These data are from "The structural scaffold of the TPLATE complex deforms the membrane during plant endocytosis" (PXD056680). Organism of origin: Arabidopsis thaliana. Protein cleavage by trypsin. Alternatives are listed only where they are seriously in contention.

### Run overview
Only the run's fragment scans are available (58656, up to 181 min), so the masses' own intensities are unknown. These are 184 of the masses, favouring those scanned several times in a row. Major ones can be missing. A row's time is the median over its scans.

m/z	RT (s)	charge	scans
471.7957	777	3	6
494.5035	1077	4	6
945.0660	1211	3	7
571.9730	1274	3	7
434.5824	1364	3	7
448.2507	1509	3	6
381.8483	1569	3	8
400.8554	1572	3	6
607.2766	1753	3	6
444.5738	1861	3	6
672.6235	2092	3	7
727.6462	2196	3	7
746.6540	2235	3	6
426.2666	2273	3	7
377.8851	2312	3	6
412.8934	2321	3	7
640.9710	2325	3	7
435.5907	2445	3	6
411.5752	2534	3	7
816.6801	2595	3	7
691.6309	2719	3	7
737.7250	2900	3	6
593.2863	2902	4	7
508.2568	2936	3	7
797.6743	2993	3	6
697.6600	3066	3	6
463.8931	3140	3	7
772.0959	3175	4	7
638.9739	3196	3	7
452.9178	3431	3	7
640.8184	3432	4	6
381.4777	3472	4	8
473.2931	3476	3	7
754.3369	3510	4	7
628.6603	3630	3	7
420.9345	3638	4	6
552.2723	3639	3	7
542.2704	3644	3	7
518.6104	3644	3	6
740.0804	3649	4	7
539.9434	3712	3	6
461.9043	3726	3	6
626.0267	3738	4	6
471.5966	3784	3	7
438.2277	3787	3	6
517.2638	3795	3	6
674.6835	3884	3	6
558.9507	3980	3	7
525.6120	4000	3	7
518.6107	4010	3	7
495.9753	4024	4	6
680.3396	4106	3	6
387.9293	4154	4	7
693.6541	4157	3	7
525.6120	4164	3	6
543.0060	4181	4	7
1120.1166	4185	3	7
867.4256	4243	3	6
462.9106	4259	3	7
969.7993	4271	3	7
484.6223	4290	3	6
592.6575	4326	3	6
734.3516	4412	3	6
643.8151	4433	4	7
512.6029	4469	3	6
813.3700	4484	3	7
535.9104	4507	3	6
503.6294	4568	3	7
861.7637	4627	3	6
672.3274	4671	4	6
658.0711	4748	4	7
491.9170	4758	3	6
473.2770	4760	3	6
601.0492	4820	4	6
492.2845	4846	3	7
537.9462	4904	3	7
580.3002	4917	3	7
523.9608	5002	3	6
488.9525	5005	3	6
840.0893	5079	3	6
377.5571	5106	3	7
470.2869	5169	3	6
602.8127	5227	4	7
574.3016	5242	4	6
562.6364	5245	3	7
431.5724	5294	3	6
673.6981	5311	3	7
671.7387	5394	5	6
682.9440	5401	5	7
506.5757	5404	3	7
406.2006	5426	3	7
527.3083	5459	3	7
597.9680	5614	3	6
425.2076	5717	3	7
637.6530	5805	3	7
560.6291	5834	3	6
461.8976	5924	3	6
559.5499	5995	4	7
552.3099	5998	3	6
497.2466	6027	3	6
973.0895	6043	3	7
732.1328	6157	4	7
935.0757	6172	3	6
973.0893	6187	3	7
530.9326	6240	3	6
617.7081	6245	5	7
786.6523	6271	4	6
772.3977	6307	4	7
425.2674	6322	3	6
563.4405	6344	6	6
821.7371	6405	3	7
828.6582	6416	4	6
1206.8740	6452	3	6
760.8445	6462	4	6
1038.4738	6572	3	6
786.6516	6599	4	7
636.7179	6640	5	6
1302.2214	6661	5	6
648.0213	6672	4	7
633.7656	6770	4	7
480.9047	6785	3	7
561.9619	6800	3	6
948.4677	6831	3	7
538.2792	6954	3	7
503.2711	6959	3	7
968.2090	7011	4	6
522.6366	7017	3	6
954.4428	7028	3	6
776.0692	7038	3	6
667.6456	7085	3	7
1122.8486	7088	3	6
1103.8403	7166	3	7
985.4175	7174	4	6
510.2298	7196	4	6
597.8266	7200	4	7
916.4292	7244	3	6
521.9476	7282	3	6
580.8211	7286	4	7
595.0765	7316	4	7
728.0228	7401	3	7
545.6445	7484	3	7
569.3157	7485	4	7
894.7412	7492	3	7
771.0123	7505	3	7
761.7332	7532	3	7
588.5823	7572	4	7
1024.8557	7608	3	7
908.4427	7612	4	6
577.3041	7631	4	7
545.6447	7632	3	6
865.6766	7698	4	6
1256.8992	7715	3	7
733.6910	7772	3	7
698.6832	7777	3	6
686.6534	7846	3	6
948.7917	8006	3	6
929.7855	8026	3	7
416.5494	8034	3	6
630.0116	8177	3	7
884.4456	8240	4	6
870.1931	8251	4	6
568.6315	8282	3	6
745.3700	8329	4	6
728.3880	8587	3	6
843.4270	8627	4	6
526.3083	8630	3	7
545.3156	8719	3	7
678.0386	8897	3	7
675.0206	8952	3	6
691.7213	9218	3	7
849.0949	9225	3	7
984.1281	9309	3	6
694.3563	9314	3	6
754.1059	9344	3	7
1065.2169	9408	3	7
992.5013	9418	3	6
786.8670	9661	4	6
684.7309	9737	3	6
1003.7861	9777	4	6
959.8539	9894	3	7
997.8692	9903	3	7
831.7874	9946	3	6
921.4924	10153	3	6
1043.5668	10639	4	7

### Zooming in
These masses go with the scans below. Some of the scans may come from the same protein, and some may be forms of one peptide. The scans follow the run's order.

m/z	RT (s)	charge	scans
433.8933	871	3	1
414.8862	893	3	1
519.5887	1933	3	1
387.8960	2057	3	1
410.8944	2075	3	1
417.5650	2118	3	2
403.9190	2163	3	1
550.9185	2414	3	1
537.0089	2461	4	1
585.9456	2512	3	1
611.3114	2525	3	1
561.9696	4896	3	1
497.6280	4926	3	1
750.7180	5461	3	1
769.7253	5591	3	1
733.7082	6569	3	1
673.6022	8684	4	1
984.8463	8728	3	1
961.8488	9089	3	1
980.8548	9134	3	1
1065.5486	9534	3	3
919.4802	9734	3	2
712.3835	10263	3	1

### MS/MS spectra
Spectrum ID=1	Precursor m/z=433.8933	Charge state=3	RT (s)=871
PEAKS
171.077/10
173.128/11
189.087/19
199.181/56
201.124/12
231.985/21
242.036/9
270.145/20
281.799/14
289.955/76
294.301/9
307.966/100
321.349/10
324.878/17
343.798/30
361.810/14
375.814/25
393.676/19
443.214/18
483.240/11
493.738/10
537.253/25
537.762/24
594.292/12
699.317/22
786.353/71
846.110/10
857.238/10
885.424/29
Interpretation: IISTVSSENH(cam)R - 70%
Source protein: Actin-related protein 7 (ARP7, Q8L4Y5), if the peptide is right
Peak assignments: a2 at 199.181 | y6²⁺ at 393.676 | y7²⁺ at 443.214 | y3 at 483.240 | y8²⁺ at 493.738 | y9²⁺ at 537.253 | y5 at 699.317 | y6 at 786.353 | y7 at 885.424

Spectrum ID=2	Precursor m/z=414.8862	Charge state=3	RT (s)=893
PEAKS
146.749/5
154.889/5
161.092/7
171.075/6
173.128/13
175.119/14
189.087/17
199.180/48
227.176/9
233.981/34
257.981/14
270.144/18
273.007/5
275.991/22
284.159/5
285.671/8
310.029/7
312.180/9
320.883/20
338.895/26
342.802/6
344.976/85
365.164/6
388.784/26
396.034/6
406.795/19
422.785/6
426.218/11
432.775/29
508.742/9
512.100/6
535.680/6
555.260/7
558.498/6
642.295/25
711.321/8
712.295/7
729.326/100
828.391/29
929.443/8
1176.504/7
Interpretation: IISTVSSENHR - 99%
Source protein: Actin-related protein 7 (ARP7, Q8L4Y5)
Peak assignments: internal ST-CO at 161.092 | internal ST-H2O at 171.075 | y1 at 175.119 | internal ST at 189.087 | a2 at 199.180 | b2 at 227.176 | y2 at 312.180 | y6²⁺ at 365.164 | y3 at 426.218 | y9²⁺ at 508.742 | y4 at 555.260 | y5 at 642.295 | y6-H2O at 711.321 | y6-NH3 at 712.295 | y6 at 729.326 | y7 at 828.391 | y8 at 929.443

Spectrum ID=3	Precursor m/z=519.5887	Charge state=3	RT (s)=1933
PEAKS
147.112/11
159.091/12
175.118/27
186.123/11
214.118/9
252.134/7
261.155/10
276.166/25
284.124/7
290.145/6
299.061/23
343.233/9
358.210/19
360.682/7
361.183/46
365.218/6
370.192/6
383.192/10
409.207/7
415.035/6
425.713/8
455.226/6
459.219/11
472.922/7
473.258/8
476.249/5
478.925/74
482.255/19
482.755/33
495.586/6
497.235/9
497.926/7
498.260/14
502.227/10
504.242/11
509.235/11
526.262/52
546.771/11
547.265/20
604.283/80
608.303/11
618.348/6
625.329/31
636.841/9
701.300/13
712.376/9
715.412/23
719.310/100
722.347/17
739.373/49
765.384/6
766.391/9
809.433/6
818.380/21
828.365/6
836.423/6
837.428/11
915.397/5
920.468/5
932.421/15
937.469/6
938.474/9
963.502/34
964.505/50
Interpretation: KNPDAVNVDGWADR - 99%
Source protein: AP-2 complex subunit alpha-1 (ALPHA-ADR, Q8LPL6) (or a close relative)
Peak assignments: imm(W) at 159.091 | y1 at 175.118 | internal VN-CO at 186.123 | internal VN at 214.118 | internal PDA at 284.124 | y2 at 290.145 | y3 at 361.183 | b7²⁺ at 370.192 | internal PDAV at 383.192 | b4 at 455.226 | b10-NH3²⁺ at 497.235 | b5-NH3 at 509.235 | b5 at 526.262 | y4 at 547.265 | y5 at 604.283 | b6-NH3 at 608.303 | b6 at 625.329 | y6-H2O at 701.300 | y6 at 719.310 | b7-NH3 at 722.347 | b7 at 739.373 | y7 at 818.380 | y8-NH3 at 915.397 | y8 at 932.421

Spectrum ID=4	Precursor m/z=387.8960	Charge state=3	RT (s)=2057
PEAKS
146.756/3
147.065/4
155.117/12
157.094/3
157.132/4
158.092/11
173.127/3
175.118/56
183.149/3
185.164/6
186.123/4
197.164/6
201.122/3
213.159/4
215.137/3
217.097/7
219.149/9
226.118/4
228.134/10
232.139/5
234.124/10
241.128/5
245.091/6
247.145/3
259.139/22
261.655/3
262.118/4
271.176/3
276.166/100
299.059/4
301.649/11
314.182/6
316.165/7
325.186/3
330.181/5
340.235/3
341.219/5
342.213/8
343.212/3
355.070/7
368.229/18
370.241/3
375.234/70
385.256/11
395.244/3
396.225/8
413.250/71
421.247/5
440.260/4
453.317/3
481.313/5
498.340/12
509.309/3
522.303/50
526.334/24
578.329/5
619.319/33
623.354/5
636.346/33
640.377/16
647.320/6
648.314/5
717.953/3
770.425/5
Interpretation: (cam)-KGVAINFVTR - 70%
Source protein: Eukaryotic initiation factor 4A-1 (EIF4A1, P41376), if the peptide is right
Peak assignments: y1-NH3 at 158.092 | internal VT-CO at 173.127 | y1 at 175.118 | b1 at 186.123 | internal VT at 201.122 | internal FV-CO at 219.149 | b2-NH3 at 226.118 | internal IN at 228.134 | internal NF-CO at 234.124 | internal FV at 247.145 | y2-NH3 at 259.139 | y4²⁺ at 261.655 | internal NF at 262.118 | y2 at 276.166 | b3-NH3 at 325.186 | internal GVAI at 341.219 | b3 at 342.213 | y3 at 375.234 | a4 at 385.256 | b4-H2O at 395.244 | b4-NH3 at 396.225 | b4 at 413.250 | a5 at 498.340 | b5-NH3 at 509.309 | y4 at 522.303 | b5 at 526.334 | y5-NH3 at 619.319 | b6-NH3 at 623.354 | y5 at 636.346 | b6 at 640.377 | b7-NH3 at 770.425

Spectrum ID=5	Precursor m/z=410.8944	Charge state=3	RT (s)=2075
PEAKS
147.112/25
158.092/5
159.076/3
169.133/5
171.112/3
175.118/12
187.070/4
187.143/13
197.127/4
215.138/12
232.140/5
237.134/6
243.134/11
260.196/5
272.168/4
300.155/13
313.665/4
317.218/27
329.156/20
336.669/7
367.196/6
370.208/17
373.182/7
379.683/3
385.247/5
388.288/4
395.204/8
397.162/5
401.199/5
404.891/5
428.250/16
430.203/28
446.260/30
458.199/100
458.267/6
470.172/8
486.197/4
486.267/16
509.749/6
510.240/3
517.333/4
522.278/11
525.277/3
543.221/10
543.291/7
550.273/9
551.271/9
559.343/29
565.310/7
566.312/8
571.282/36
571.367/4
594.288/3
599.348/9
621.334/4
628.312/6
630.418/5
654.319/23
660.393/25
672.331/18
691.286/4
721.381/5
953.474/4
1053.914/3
Interpretation: (cam)-RDELTLEGIK - 70%
Source protein: Eukaryotic initiation factor 4A-1 (EIF4A1, P41376) (or a close relative), if the peptide is right
Peak assignments: y1 at 147.112 | internal EG-CO at 159.076 | internal GI at 171.112 | internal EG at 187.070 | internal LT-CO at 187.143 | internal LT-H2O at 197.127 | internal LT at 215.138 | internal EL at 243.134 | y2 at 260.196 | internal LEG at 300.155 | y3 at 317.218 | b2 at 329.156 | b5²⁺ at 336.669 | parent-H2O³⁺ at 404.891 | y4-H2O at 428.250 | a3 at 430.203 | y4 at 446.260 | b3 at 458.199 | a4 at 543.291 | y5 at 559.343 | b4 at 571.282 | b5-H2O at 654.319 | y6 at 660.393 | b5 at 672.331 | b8-H2O at 953.474

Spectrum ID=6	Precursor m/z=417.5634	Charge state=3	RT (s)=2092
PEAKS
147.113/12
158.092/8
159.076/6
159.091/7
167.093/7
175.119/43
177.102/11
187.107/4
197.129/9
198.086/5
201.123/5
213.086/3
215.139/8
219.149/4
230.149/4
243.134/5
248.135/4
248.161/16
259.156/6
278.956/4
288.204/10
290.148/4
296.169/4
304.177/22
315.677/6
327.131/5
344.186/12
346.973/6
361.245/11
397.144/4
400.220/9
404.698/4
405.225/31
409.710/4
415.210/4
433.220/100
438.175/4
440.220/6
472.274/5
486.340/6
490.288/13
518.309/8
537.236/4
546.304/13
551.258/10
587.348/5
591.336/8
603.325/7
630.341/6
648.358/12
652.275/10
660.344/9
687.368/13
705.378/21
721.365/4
Interpretation: RFELGGTELTK - 99%
Source protein: Actin-related protein 7 (ARP7, Q8L4Y5)
Peak assignments: y1 at 147.113 | internal GT at 159.076 | internal LT-H2O at 197.129 | internal LT at 215.139 | y2-H2O at 230.149 | internal EL at 243.134 | y2 at 248.161 | y5²⁺ at 296.169 | b2 at 304.177 | y6-H2O²⁺ at 315.677 | y7-H2O²⁺ at 344.186 | y3 at 361.245 | a3 at 405.225 | b3-H2O at 415.210 | b3 at 433.220 | y4-H2O at 472.274 | y4 at 490.288 | a4 at 518.309 | b4 at 546.304 | y5 at 591.336 | b5 at 603.325 | y6-H2O at 630.341 | y6 at 648.358 | b6 at 660.344 | y7-H2O at 687.368 | y7 at 705.378

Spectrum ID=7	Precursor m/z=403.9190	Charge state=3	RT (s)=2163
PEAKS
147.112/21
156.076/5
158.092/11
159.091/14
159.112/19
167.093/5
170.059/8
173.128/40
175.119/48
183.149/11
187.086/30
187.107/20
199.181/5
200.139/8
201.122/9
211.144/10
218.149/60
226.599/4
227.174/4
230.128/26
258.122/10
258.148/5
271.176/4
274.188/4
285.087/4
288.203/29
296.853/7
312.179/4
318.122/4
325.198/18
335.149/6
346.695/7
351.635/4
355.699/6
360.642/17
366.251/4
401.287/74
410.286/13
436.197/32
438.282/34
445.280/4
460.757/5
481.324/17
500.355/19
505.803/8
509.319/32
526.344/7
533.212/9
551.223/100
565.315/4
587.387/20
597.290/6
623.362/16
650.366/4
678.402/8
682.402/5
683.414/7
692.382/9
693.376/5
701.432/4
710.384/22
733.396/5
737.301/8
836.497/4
Interpretation: RPALANSVLLR - 99%
Source protein: Uncharacterized protein (At5g28740, A0A178ULT4)
Peak assignments: y1-NH3 at 158.092 | y1 at 175.119 | y2-NH3 at 271.176 | y2 at 288.203 | b3 at 325.198 | b7-H2O²⁺ at 346.695 | b7²⁺ at 355.699 | y3 at 401.287 | a4 at 410.286 | b4 at 438.282 | a5 at 481.324 | y4 at 500.355 | b5 at 509.319 | y5 at 587.387 | b6 at 623.362 | y6-H2O at 683.414 | b7-H2O at 692.382 | y6 at 701.432

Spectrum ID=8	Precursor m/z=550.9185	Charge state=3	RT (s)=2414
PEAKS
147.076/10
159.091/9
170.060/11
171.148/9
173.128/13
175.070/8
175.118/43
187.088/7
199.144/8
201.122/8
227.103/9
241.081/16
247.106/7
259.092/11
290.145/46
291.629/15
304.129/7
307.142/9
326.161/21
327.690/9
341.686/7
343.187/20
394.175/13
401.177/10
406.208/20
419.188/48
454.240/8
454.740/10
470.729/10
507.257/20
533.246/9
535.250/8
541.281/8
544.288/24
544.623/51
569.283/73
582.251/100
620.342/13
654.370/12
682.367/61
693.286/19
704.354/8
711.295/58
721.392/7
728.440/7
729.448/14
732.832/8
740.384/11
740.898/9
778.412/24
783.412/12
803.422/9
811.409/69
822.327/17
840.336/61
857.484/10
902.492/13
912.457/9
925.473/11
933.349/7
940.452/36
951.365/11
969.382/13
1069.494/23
Interpretation: WRPELEEEYEDR - 99%
Source protein: Matrin-type domain-containing protein (AN1_LOCUS21431, A0A5S9Y2E7)
Peak assignments: imm(W) at 159.091 | y1 at 175.118 | internal PE at 227.103 | internal EE-H2O at 241.081 | internal EE at 259.092 | y2 at 290.145 | y4²⁺ at 291.629 | b2-NH3 at 326.161 | b5²⁺ at 341.686 | b2 at 343.187 | y3-H2O at 401.177 | b6²⁺ at 406.208 | y3 at 419.188 | b7²⁺ at 470.729 | b8²⁺ at 535.250 | b4 at 569.283 | y4 at 582.251 | a5 at 654.370 | b5 at 682.367 | y5-H2O at 693.286 | y5 at 711.295 | y11²⁺ at 732.832 | a6 at 783.412 | b6 at 811.409 | y6-H2O at 822.327 | y6 at 840.336 | a7 at 912.457 | b7 at 940.452 | y7-H2O at 951.365 | y7 at 969.382 | b8 at 1069.494

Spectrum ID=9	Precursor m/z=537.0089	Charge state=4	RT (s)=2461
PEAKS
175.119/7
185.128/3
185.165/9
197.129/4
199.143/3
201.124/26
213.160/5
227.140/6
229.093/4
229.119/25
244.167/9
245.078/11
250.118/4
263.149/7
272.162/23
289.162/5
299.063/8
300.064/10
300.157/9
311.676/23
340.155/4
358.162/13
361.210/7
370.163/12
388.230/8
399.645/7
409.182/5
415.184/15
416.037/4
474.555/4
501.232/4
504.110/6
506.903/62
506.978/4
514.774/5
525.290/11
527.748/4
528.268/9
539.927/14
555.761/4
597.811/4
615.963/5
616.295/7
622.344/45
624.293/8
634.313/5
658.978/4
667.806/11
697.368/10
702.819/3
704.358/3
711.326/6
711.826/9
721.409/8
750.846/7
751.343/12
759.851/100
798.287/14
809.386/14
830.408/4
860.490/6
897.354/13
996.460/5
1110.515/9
Interpretation: (cam)-LEDIVPSSHNC(cam)DVPHVNR - 70%; alternatively LE(cam)DIVPSSHNC(cam)DVPHVNR - 20%
Same sequence; the site is what is uncertain.
Source protein: Eukaryotic translation initiation factor 5A-2 (ELF5A-2, Q93VP3) (or a close relative)
Peak assignments, taking the likeliest candidate: y1 at 175.119 | internal IV-CO at 185.165 | internal VP at 197.129 | internal DI-CO at 201.124 | internal IV at 213.160 | internal DI at 229.119 | internal ED at 245.078 | y4²⁺ at 263.149 | a2 at 272.162 | y2 at 289.162 | b2 at 300.157 | y5²⁺ at 311.676 | internal EDI-H2O at 340.155 | internal EDI at 358.162 | y6²⁺ at 361.210 | y3 at 388.230 | internal PSSH at 409.182 | b3 at 415.184 | y12³⁺ at 474.555 | y13³⁺ at 506.903 | y4 at 525.290 | b4 at 528.268 | y14³⁺ at 539.927 | y9²⁺ at 555.761 | y16³⁺ at 615.963 | y16³⁺ iso1 at 616.295 | y5 at 622.344 | y10²⁺ at 624.293 | y17³⁺ at 658.978 | y11²⁺ at 667.806 | y12²⁺ at 711.326 | y12²⁺ iso1 at 711.826 | y6 at 721.409 | y13-H2O²⁺ at 750.846 | y13-NH3²⁺ at 751.343 | y13²⁺ at 759.851 | y14²⁺ at 809.386 | y9 at 1110.515

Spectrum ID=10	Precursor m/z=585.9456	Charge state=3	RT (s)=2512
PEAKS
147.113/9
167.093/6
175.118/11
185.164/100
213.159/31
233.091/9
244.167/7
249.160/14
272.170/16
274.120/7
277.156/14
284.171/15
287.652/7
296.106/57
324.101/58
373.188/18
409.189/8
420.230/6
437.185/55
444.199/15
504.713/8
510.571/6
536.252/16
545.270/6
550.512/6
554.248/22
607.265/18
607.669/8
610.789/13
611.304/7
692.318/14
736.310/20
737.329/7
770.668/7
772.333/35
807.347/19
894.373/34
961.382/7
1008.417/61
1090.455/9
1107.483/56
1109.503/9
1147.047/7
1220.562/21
Interpretation: VIC(cam)YIVNSAEYC(cam)HK - 99%
Source protein: Vacuolar protein sorting-associated protein 53 A (VPS53, Q0WQF4)
Peak assignments: y1 at 147.113 | a2 at 185.164 | b2 at 213.159 | internal YI-CO at 249.160 | internal IC(cam) at 274.120 | internal YI at 277.156 | y2 at 284.171 | internal C(cam)Y-CO at 296.106 | internal C(cam)Y at 324.101 | b3 at 373.188 | internal IC(cam)Y at 437.185 | y3 at 444.199 | y8²⁺ at 504.713 | b4 at 536.252 | y9²⁺ at 554.248 | y4 at 607.265 | y10²⁺ at 610.789 | y11²⁺ at 692.318 | y5 at 736.310 | y12²⁺ at 772.333 | y6 at 807.347 | y7 at 894.373 | y8 at 1008.417 | y9-NH3 at 1090.455 | y9 at 1107.483 | y10 at 1220.562

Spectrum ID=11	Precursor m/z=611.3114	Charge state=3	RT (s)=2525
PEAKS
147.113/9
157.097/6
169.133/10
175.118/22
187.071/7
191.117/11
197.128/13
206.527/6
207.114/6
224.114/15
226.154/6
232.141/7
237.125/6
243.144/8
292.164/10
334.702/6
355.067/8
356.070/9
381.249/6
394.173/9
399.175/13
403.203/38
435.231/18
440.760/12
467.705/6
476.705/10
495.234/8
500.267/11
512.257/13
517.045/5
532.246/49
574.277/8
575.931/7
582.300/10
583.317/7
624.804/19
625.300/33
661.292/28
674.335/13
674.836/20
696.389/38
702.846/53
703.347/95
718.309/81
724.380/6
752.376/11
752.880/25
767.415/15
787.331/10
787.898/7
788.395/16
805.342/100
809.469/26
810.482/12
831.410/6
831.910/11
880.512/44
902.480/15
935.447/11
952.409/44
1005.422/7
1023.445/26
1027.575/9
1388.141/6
Interpretation: LKEEPVIAFSGEEGNGR - 99%
Source protein: Matrin-type domain-containing protein (AN1_LOCUS21431, A0A5S9Y2E7)
Peak assignments: internal PV-CO at 169.133 | y1 at 175.118 | internal GE at 187.071 | internal PV at 197.128 | y2 at 232.141 | internal PVIA at 381.249 | y8-H2O²⁺ at 394.173 | y4 at 403.203 | b8²⁺ at 440.760 | y9-H2O²⁺ at 467.705 | y9²⁺ at 476.705 | b4 at 500.267 | y5 at 532.246 | y6 at 661.292 | b6 at 696.389 | y7 at 718.309 | y8-H2O at 787.331 | y8 at 805.342 | b7 at 809.469 | b8 at 880.512 | y9 at 952.409 | y10-H2O at 1005.422 | y10 at 1023.445 | b9 at 1027.575

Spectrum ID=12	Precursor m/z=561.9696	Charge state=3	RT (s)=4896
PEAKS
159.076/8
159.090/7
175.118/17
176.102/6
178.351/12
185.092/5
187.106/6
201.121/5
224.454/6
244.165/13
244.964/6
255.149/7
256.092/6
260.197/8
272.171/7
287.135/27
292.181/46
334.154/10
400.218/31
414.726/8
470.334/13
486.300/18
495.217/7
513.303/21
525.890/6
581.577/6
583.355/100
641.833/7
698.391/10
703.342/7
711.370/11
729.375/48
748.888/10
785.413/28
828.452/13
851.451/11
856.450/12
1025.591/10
Interpretation: (cam)-TQILTDVASDPTLPR - 90%
Source protein: DNA-directed RNA polymerases II, IV and V subunit 9A (NRPB9A, Q6NLH0)
Peak assignments: b1 at 159.076 | y1 at 175.118 | y2 at 272.171 | b2 at 287.135 | y5²⁺ at 292.181 | b3 at 400.218 | y4 at 486.300 | b4 at 513.303 | y5 at 583.355 | b6-H2O at 711.370 | b6 at 729.375 | y7 at 785.413 | b7 at 828.452 | y8 at 856.450

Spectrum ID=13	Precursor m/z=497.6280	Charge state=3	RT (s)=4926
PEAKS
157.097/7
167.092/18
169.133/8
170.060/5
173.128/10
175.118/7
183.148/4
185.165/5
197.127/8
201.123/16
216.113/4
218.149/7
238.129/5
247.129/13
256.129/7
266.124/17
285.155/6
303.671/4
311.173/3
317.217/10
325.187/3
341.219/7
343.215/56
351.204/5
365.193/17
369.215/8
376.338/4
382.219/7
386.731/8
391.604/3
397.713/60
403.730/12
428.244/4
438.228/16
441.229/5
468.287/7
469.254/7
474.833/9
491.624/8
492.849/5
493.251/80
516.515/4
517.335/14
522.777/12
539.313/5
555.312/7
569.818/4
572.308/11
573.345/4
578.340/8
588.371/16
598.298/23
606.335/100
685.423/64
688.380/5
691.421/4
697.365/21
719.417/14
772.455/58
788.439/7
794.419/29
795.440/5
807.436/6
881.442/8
Interpretation: H(cam)AVQLLSPASIVAK - 35%; alternatively (cam)-HAVQLLSPASIVAK - 35%
Same sequence; the site is what is uncertain.
Source protein: RuvB-like protein 1 (RIN1, Q9FMR9), if the peptide is right
Peak assignments, taking the likeliest candidate: a1 at 167.092 | y2-NH3 at 201.123 | y2 at 218.149 | a2 at 238.129 | b4²⁺ at 247.129 | internal SPA at 256.129 | b2 at 266.124 | b5²⁺ at 303.671 | y3 at 317.217 | internal VQL at 341.219 | y7²⁺ at 343.215 | b6-H2O²⁺ at 351.204 | b3 at 365.193 | internal LSPA at 369.215 | y8²⁺ at 386.731 | b7²⁺ at 403.730 | parent-H2O³⁺ at 491.624 | b4 at 493.251 | y5 at 517.335 | b10-NH3²⁺ at 522.777 | a5 at 578.340 | y6 at 588.371 | b5 at 606.335 | y7 at 685.423 | a6 at 691.421 | b6 at 719.417 | y8 at 772.455 | b7-H2O at 788.439

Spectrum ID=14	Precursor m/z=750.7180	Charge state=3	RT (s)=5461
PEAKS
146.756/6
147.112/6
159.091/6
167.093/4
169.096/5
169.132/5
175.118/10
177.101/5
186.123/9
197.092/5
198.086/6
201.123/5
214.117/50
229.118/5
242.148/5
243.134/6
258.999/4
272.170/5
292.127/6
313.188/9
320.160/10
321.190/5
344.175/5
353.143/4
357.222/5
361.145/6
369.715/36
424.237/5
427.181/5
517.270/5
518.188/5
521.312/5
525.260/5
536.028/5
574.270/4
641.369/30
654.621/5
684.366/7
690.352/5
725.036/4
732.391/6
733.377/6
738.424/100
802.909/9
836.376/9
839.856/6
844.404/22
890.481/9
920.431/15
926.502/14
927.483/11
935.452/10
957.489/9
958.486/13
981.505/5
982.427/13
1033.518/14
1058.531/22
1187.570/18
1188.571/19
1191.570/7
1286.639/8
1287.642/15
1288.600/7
Interpretation: VGYLEQTEIYQSTPPGLQAR - 90%
Source protein: U4/U6 small nuclear ribonucleoprotein Prp31 homolog (PRP31, Q8RXN6)
Peak assignments: y1 at 175.118 | internal LQA at 313.188 | b3 at 320.160 | y6²⁺ at 321.190 | y7²⁺ at 369.715 | y6 at 641.369 | b6 at 690.352 | y7 at 738.424 | b8 at 920.431 | y9 at 926.502 | y17-NH3²⁺ at 957.489 | b9 at 1033.518

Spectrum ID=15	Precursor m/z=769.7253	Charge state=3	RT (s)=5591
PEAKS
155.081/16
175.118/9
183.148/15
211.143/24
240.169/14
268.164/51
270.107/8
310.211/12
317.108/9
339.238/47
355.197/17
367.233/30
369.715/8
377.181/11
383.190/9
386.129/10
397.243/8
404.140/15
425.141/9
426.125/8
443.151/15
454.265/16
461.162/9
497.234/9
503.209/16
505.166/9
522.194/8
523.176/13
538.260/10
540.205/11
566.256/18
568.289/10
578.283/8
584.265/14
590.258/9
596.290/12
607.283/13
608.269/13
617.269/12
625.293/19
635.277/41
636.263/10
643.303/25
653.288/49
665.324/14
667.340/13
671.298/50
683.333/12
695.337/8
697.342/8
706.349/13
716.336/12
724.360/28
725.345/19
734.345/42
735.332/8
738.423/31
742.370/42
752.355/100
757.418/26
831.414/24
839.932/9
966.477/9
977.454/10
Interpretation: unassigned

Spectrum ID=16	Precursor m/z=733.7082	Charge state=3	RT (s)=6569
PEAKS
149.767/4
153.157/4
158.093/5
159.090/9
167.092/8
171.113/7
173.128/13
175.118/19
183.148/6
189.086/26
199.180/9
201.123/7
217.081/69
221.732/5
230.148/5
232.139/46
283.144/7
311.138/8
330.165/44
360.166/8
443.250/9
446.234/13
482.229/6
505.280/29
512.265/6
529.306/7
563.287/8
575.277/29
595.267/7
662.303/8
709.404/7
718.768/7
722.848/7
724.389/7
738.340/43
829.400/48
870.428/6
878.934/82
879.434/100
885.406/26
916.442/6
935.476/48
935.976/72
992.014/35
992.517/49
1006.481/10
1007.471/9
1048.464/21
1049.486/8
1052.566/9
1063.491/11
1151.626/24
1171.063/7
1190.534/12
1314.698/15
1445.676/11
Interpretation: SELIVGRPEAVYFYEVDGR - 99%
Source protein: Vacuolar protein-sorting-associated protein 11 homolog (VPS11, Q9SJ40)
Peak assignments: y1-NH3 at 158.093 | internal AV at 171.113 | y1 at 175.118 | a2 at 189.086 | b2 at 217.081 | y2 at 232.139 | internal YF-CO at 283.144 | internal YF at 311.138 | b3 at 330.165 | b4 at 443.250 | y4 at 446.234 | y5 at 575.277 | y6 at 738.340 | y14²⁺ at 829.400 | y15-NH3²⁺ at 870.428 | y15²⁺ at 878.934 | y15²⁺ iso1 at 879.434 | y7 at 885.406 | y16²⁺ at 935.476 | y16²⁺ iso1 at 935.976 | y17²⁺ at 992.014 | y17²⁺ iso1 at 992.517 | y8 at 1048.464 | b10 at 1052.566 | b11 at 1151.626 | b12 at 1314.698

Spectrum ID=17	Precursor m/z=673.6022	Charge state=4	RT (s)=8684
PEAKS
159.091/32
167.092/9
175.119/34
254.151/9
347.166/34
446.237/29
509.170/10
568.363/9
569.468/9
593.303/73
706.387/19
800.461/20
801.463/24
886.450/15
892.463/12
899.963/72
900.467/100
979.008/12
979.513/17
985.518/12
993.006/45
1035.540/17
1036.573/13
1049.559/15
Interpretation: M(ox)LFAAAC(cam)YSAKVTLAALGEIFEAAR picked at isotope +1 - 90%
Source protein: DNA-directed RNA polymerase (AT9943_LOCUS7537, A0A7G2E8K7)
Peak assignments: y1 at 175.119 | y4 at 446.237 | y5 at 593.303 | y6 at 706.387 | y8 at 892.463 | b17²⁺ at 899.963 | b17²⁺ iso1 at 900.467 | b19²⁺ at 993.006 | y19²⁺ at 1035.540 | b20²⁺ at 1049.559

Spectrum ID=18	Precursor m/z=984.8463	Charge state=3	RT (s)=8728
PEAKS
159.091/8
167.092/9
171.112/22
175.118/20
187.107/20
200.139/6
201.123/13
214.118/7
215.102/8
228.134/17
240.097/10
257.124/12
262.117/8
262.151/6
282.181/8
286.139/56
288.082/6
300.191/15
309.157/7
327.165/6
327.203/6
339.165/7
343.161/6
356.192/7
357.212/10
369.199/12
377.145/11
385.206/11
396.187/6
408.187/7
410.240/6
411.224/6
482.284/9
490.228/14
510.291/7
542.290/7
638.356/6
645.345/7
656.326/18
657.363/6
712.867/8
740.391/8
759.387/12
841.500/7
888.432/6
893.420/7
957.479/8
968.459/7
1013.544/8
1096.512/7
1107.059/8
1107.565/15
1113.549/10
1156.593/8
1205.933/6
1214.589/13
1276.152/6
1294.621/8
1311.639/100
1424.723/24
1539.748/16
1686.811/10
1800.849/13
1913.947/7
Interpretation: GIDVQQVSLVINFDLPTQPENYLH(cam)R - 90%
Source protein: Eukaryotic initiation factor 4A-1 (EIF4A1, P41376) (or a close relative)
Peak assignments: b2 at 171.112 | y1 at 175.118 | internal VS at 187.107 | internal VQ-CO at 200.139 | internal SL at 201.123 | internal DV at 215.102 | internal VQ at 228.134 | internal QQ at 257.124 | internal NF at 262.117 | internal VSL-H2O at 282.181 | b3 at 286.139 | internal VSL at 300.191 | internal PTQ-H2O at 309.157 | internal PTQ at 327.165 | internal VIN at 327.203 | internal DVQ at 343.161 | internal VQQ at 356.192 | a4 at 357.212 | y2 at 369.199 | internal NFD at 377.145 | b4 at 385.206 | y3 at 482.284 | internal INFD at 490.228 | y4 at 645.345 | y10²⁺ at 656.326 | y11²⁺ at 712.867 | b7 at 740.391 | y5 at 759.387 | y6 at 888.432 | y15²⁺ at 957.479 | y7-NH3 at 968.459 | y8-NH3 at 1096.512 | y18²⁺ at 1107.059 | y18²⁺ iso1 at 1107.565 | y8 at 1113.549 | y19²⁺ at 1156.593 | y9 at 1214.589 | y21-NH3²⁺ at 1276.152 | y10-NH3 at 1294.621 | y10 at 1311.639 | y11 at 1424.723 | y12 at 1539.748 | y13 at 1686.811 | y14 at 1800.849 | y15 at 1913.947

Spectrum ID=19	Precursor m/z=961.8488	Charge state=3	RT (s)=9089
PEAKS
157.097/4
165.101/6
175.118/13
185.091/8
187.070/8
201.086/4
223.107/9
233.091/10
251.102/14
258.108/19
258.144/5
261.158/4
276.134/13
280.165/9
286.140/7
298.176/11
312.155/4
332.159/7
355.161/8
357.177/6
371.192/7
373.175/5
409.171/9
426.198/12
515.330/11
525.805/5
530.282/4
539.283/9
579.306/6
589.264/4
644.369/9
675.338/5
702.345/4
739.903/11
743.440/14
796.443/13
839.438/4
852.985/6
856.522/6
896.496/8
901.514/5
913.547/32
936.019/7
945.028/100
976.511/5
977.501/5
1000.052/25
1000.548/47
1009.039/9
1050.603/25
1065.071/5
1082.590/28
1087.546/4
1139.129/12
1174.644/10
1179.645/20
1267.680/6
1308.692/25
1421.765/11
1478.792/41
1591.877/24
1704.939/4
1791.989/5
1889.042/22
Interpretation: YSVGEALFQPSILGLEEHGIVEQLVR - 99%
Source protein: Actin-related protein 7 (ARP7, Q8L4Y5)
Peak assignments: internal VG at 157.097 | y1 at 175.118 | internal PS at 185.091 | internal GE at 187.070 | internal EA at 201.086 | a2 at 223.107 | b2-H2O at 233.091 | b2 at 251.102 | internal EQ at 258.108 | internal LF at 261.158 | internal FQ at 276.134 | internal PSI-H2O at 280.165 | internal VGE at 286.140 | internal PSI at 298.176 | b3-H2O at 332.159 | internal VEQ at 357.177 | internal EQL at 371.192 | y4 at 515.330 | y9²⁺ at 525.805 | b6-H2O at 589.264 | y5 at 644.369 | b7-H2O at 702.345 | y13²⁺ at 739.903 | y6 at 743.440 | y14²⁺ at 796.443 | y15²⁺ at 852.985 | y7 at 856.522 | y16²⁺ at 896.496 | y8 at 913.547 | y17-H2O²⁺ at 936.019 | y17²⁺ at 945.028 | y18-H2O²⁺ at 1000.052 | y18-NH3²⁺ at 1000.548 | y9 at 1050.603 | y19²⁺ at 1082.590 | y20²⁺ at 1139.129 | y21²⁺ at 1174.644 | y10 at 1179.645 | y23²⁺ at 1267.680 | y11 at 1308.692 | y12 at 1421.765 | y13 at 1478.792 | y14 at 1591.877 | y16 at 1791.989 | y17 at 1889.042

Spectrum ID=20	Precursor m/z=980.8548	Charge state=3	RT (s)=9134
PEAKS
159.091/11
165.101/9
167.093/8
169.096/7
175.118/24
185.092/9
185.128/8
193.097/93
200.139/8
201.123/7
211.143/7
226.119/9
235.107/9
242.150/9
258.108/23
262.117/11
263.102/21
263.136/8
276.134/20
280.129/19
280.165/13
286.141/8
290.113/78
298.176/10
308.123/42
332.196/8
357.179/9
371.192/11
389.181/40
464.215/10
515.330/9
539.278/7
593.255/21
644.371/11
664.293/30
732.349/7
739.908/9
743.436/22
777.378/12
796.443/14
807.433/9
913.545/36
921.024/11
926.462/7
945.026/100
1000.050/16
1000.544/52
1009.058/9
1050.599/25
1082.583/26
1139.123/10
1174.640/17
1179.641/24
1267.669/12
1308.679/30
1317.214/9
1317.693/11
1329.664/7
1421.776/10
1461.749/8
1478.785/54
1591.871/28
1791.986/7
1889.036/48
Relative to scan 19, the neutral mass is about 57.02 Da heavier. Recurring here: scan 19's y14²⁺, y16, y17, y17²⁺, y19²⁺, y20²⁺, y21²⁺ and y23²⁺. Moved by the same mass: that scan's b2 to 308.123.
Interpretation: (cam)-YSVGEALFQPSILGLEEHGIVEQLVR - 75%
Source protein: Actin-related protein 7 (ARP7, Q8L4Y5), if the peptide is right
Peak assignments: y1 at 175.118 | internal PS at 185.092 | internal AL at 185.128 | a1 at 193.097 | internal SI at 201.123 | internal QP at 226.119 | internal QL at 242.150 | internal EQ at 258.108 | internal FQ at 276.134 | a2 at 280.129 | internal PSI-H2O at 280.165 | b2-H2O at 290.113 | internal PSI at 298.176 | b2 at 308.123 | internal ALF at 332.196 | internal EQL at 371.192 | b3-H2O at 389.181 | b4 at 464.215 | y4 at 515.330 | b5 at 593.255 | y5 at 644.371 | b6 at 664.293 | y13²⁺ at 739.908 | y6 at 743.436 | b7 at 777.378 | y14²⁺ at 796.443 | y8 at 913.545 | y17²⁺ at 945.026 | y18-H2O²⁺ at 1000.050 | y18-NH3²⁺ at 1000.544 | y18²⁺ at 1009.058 | y9 at 1050.599 | y19²⁺ at 1082.583 | y20²⁺ at 1139.123 | y21²⁺ at 1174.640 | y10 at 1179.641 | y23²⁺ at 1267.669 | y11 at 1308.679 | y24²⁺ at 1317.214 | y12 at 1421.776 | y13-NH3 at 1461.749 | y13 at 1478.785 | y14 at 1591.871 | y16 at 1791.986 | y17 at 1889.036

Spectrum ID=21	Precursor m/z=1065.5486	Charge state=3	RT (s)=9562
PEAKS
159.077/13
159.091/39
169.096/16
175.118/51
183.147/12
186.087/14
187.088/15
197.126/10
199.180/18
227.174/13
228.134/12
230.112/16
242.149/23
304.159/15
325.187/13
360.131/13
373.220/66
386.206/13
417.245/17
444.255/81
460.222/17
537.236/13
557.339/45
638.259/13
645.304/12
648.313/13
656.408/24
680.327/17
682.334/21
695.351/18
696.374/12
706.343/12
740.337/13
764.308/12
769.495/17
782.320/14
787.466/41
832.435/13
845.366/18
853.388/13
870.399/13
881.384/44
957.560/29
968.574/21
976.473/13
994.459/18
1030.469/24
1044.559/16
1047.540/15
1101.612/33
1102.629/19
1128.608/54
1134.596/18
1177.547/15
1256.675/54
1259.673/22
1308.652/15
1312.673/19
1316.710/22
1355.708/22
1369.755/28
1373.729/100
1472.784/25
Interpretation: (cam)-TATFC(cam)SGVLQQLDFSLIQC(cam)QALVLAPTR - 85%
Source protein: Eukaryotic initiation factor 4A-1 (EIF4A1, P41376)
Peak assignments: b1 at 159.077 | internal AP at 169.096 | y1 at 175.118 | internal LI-CO at 199.180 | internal LI at 227.174 | b2 at 230.112 | internal LQ at 242.149 | internal C(cam)QA at 360.131 | y3 at 373.220 | y4 at 444.255 | b4-H2O at 460.222 | y5 at 557.339 | b5 at 638.259 | y6 at 656.408 | b7-H2O at 764.308 | y7 at 769.495 | b7 at 782.320 | a8 at 853.388 | b8 at 881.384 | y9 at 968.574 | b9-H2O at 976.473 | b9 at 994.459 | y10 at 1128.608 | y11 at 1256.675 | y12 at 1369.755

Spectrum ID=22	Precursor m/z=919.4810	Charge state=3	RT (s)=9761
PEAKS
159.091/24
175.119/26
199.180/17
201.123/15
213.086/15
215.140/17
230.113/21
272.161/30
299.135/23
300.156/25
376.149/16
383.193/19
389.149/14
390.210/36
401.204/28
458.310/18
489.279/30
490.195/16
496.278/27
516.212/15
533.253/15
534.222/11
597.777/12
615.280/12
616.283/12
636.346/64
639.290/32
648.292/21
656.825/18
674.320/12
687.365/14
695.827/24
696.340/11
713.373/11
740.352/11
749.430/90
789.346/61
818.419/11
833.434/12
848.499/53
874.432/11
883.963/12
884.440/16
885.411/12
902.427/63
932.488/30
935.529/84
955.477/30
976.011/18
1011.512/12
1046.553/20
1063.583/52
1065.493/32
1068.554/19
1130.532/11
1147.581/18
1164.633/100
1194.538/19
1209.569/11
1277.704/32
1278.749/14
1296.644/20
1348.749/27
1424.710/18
Interpretation: (cam)-LETLC(cam)DLYETLAITQSVIFVNTR - 55%; alternatively LE(cam)TLC(cam)DLYETLAITQSVIFVNTR - 15%
Same sequence; the site is what is uncertain.
Source protein: Eukaryotic initiation factor 4A-1 (EIF4A1, P41376) (or a close relative), if the peptide is right
Peak assignments, taking the likeliest candidate: y1 at 175.119 | internal TL at 215.140 | internal TQ at 230.113 | a2 at 272.161 | b2 at 300.156 | b3-H2O at 383.193 | internal LC(cam)D at 389.149 | y3 at 390.210 | b3 at 401.204 | y4 at 489.279 | internal TLC(cam)D at 490.195 | b4-H2O at 496.278 | y5 at 636.346 | b5 at 674.320 | y6 at 749.430 | b6 at 789.346 | y7 at 848.499 | a7 at 874.432 | b7 at 902.427 | y8 at 935.529 | y9-NH3 at 1046.553 | y9 at 1063.583 | b8 at 1065.493 | y10 at 1164.633 | b9 at 1194.538 | y11 at 1277.704 | y12 at 1348.749

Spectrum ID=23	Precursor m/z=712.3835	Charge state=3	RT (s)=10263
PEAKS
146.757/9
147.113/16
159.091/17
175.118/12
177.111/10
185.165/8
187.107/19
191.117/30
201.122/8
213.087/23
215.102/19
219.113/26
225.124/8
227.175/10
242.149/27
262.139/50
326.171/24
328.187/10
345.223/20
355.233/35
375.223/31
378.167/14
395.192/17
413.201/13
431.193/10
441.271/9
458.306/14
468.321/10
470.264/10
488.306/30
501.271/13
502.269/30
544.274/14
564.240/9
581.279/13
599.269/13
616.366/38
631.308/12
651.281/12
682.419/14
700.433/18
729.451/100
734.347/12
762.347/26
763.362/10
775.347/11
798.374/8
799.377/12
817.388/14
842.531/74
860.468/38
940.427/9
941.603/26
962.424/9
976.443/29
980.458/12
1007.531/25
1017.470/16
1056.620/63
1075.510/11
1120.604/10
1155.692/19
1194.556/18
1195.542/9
Interpretation: FAPDLSWYVDVILQLIDK - 99%
Source protein: AP-2 complex subunit alpha-1 (ALPHA-ADR, Q8LPL6) (or a close relative)
Peak assignments: y1 at 147.113 | imm(W) at 159.091 | internal VD-CO at 187.107 | a2 at 191.117 | internal LS at 201.122 | internal PD at 213.087 | internal VD at 215.102 | b2 at 219.113 | internal IL at 227.175 | internal LQ at 242.149 | y2 at 262.139 | internal PDL at 326.171 | internal DVI at 328.187 | internal ILQ at 355.233 | y3 at 375.223 | internal YVD at 378.167 | internal PDLS at 413.201 | b4 at 431.193 | internal DVIL at 441.271 | internal ILQL at 468.321 | y4 at 488.306 | b5 at 544.274 | internal WYVD at 564.240 | y5 at 616.366 | b6 at 631.308 | y6 at 729.451 | internal PDLSWY at 762.347 | b7-H2O at 799.377 | b7 at 817.388 | y7 at 842.531 | y8 at 941.603 | b8 at 980.458 | y9 at 1056.620 | y10 at 1155.692 | b10 at 1194.556
Looks chimeric with: MMAAQEILELFC(cam)ELIAVR (3+, m/z 713.03): y1 at 175.118 | y3 at 345.223 | y4 at 458.306 | y6 at 700.433 | b7 at 775.347 | y7 at 860.468 | y8 at 1007.531 | b9 at 1017.470

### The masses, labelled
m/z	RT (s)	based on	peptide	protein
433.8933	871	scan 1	IISTVSSENH(cam)R (uncertain)	ARP7, if the peptide is right
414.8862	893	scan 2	IISTVSSENHR	ARP7
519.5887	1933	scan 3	KNPDAVNVDGWADR	ALPHA-ADR (or a close relative)
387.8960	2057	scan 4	(cam)-KGVAINFVTR (uncertain)	EIF4A1, if the peptide is right
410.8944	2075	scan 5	(cam)-RDELTLEGIK (uncertain)	EIF4A1 (or a close relative), if the peptide is right
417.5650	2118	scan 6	RFELGGTELTK	ARP7
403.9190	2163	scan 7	RPALANSVLLR	Uncharacterized protein (A0A178ULT4)
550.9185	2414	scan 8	WRPELEEEYEDR	Matrin-type domain-containing protein (A0A5S9Y2E7)
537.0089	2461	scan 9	(cam)-LEDIVPSSHNC(cam)DVPHVNR (site uncertain)	ELF5A-2 (or a close relative)
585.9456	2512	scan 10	VIC(cam)YIVNSAEYC(cam)HK	VPS53
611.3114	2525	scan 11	LKEEPVIAFSGEEGNGR	Matrin-type domain-containing protein (A0A5S9Y2E7)
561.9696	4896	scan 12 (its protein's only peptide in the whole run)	(cam)-TQILTDVASDPTLPR	NRPB9A (rests on one peptide)
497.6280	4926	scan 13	H(cam)AVQLLSPASIVAK (only a guess)	RIN1, if the peptide is right
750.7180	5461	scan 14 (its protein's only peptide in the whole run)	VGYLEQTEIYQSTPPGLQAR	PRP31 (rests on one peptide)
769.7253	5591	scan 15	unknown	-
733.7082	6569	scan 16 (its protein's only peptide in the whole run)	SELIVGRPEAVYFYEVDGR	VPS11 (rests on one peptide)
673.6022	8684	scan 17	M(ox)LFAAAC(cam)YSAKVTLAALGEIFEAAR picked at isotope +1	DNA-directed RNA polymerase (A0A7G2E8K7)
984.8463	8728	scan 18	GIDVQQVSLVINFDLPTQPENYLH(cam)R	EIF4A1 (or a close relative)
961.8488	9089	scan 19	YSVGEALFQPSILGLEEHGIVEQLVR	ARP7
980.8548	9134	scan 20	(cam)-YSVGEALFQPSILGLEEHGIVEQLVR (uncertain)	ARP7, if the peptide is right
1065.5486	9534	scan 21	(cam)-TATFC(cam)SGVLQQLDFSLIQC(cam)QALVLAPTR	EIF4A1
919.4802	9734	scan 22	(cam)-LETLC(cam)DLYETLAITQSVIFVNTR (uncertain)	EIF4A1 (or a close relative), if the peptide is right
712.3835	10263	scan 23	FAPDLSWYVDVILQLIDK	ALPHA-ADR (or a close relative)

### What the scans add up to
- Scans 2, 6 and 19: 3 peptides of Actin-related protein 7 (ARP7, Q8L4Y5). These scans cover residues 165-175 and 238-274 of its 363 residues. Scans 1 and 20 may belong here too.
- Scans 3 and 23: 2 peptides of AP-2 complex subunit alpha-1 (ALPHA-ADR, Q8LPL6). These scans cover residues 172-185 and 424-441 of its 1012 residues. Each could also come from a close relative.
- Scans 8 and 11: 2 peptides of Matrin-type domain-containing protein (AN1_LOCUS21431, A0A5S9Y2E7). These scans cover residues 120-136 and 474-485 of its 504 residues.
- Scans 18 and 21: 2 peptides of Eukaryotic initiation factor 4A-1 (EIF4A1, P41376). These scans cover residues 90-117 and 341-365 of its 412 residues. 1 of the peptides could also come from a close relative. Scans 4, 5 and 22 may belong here too.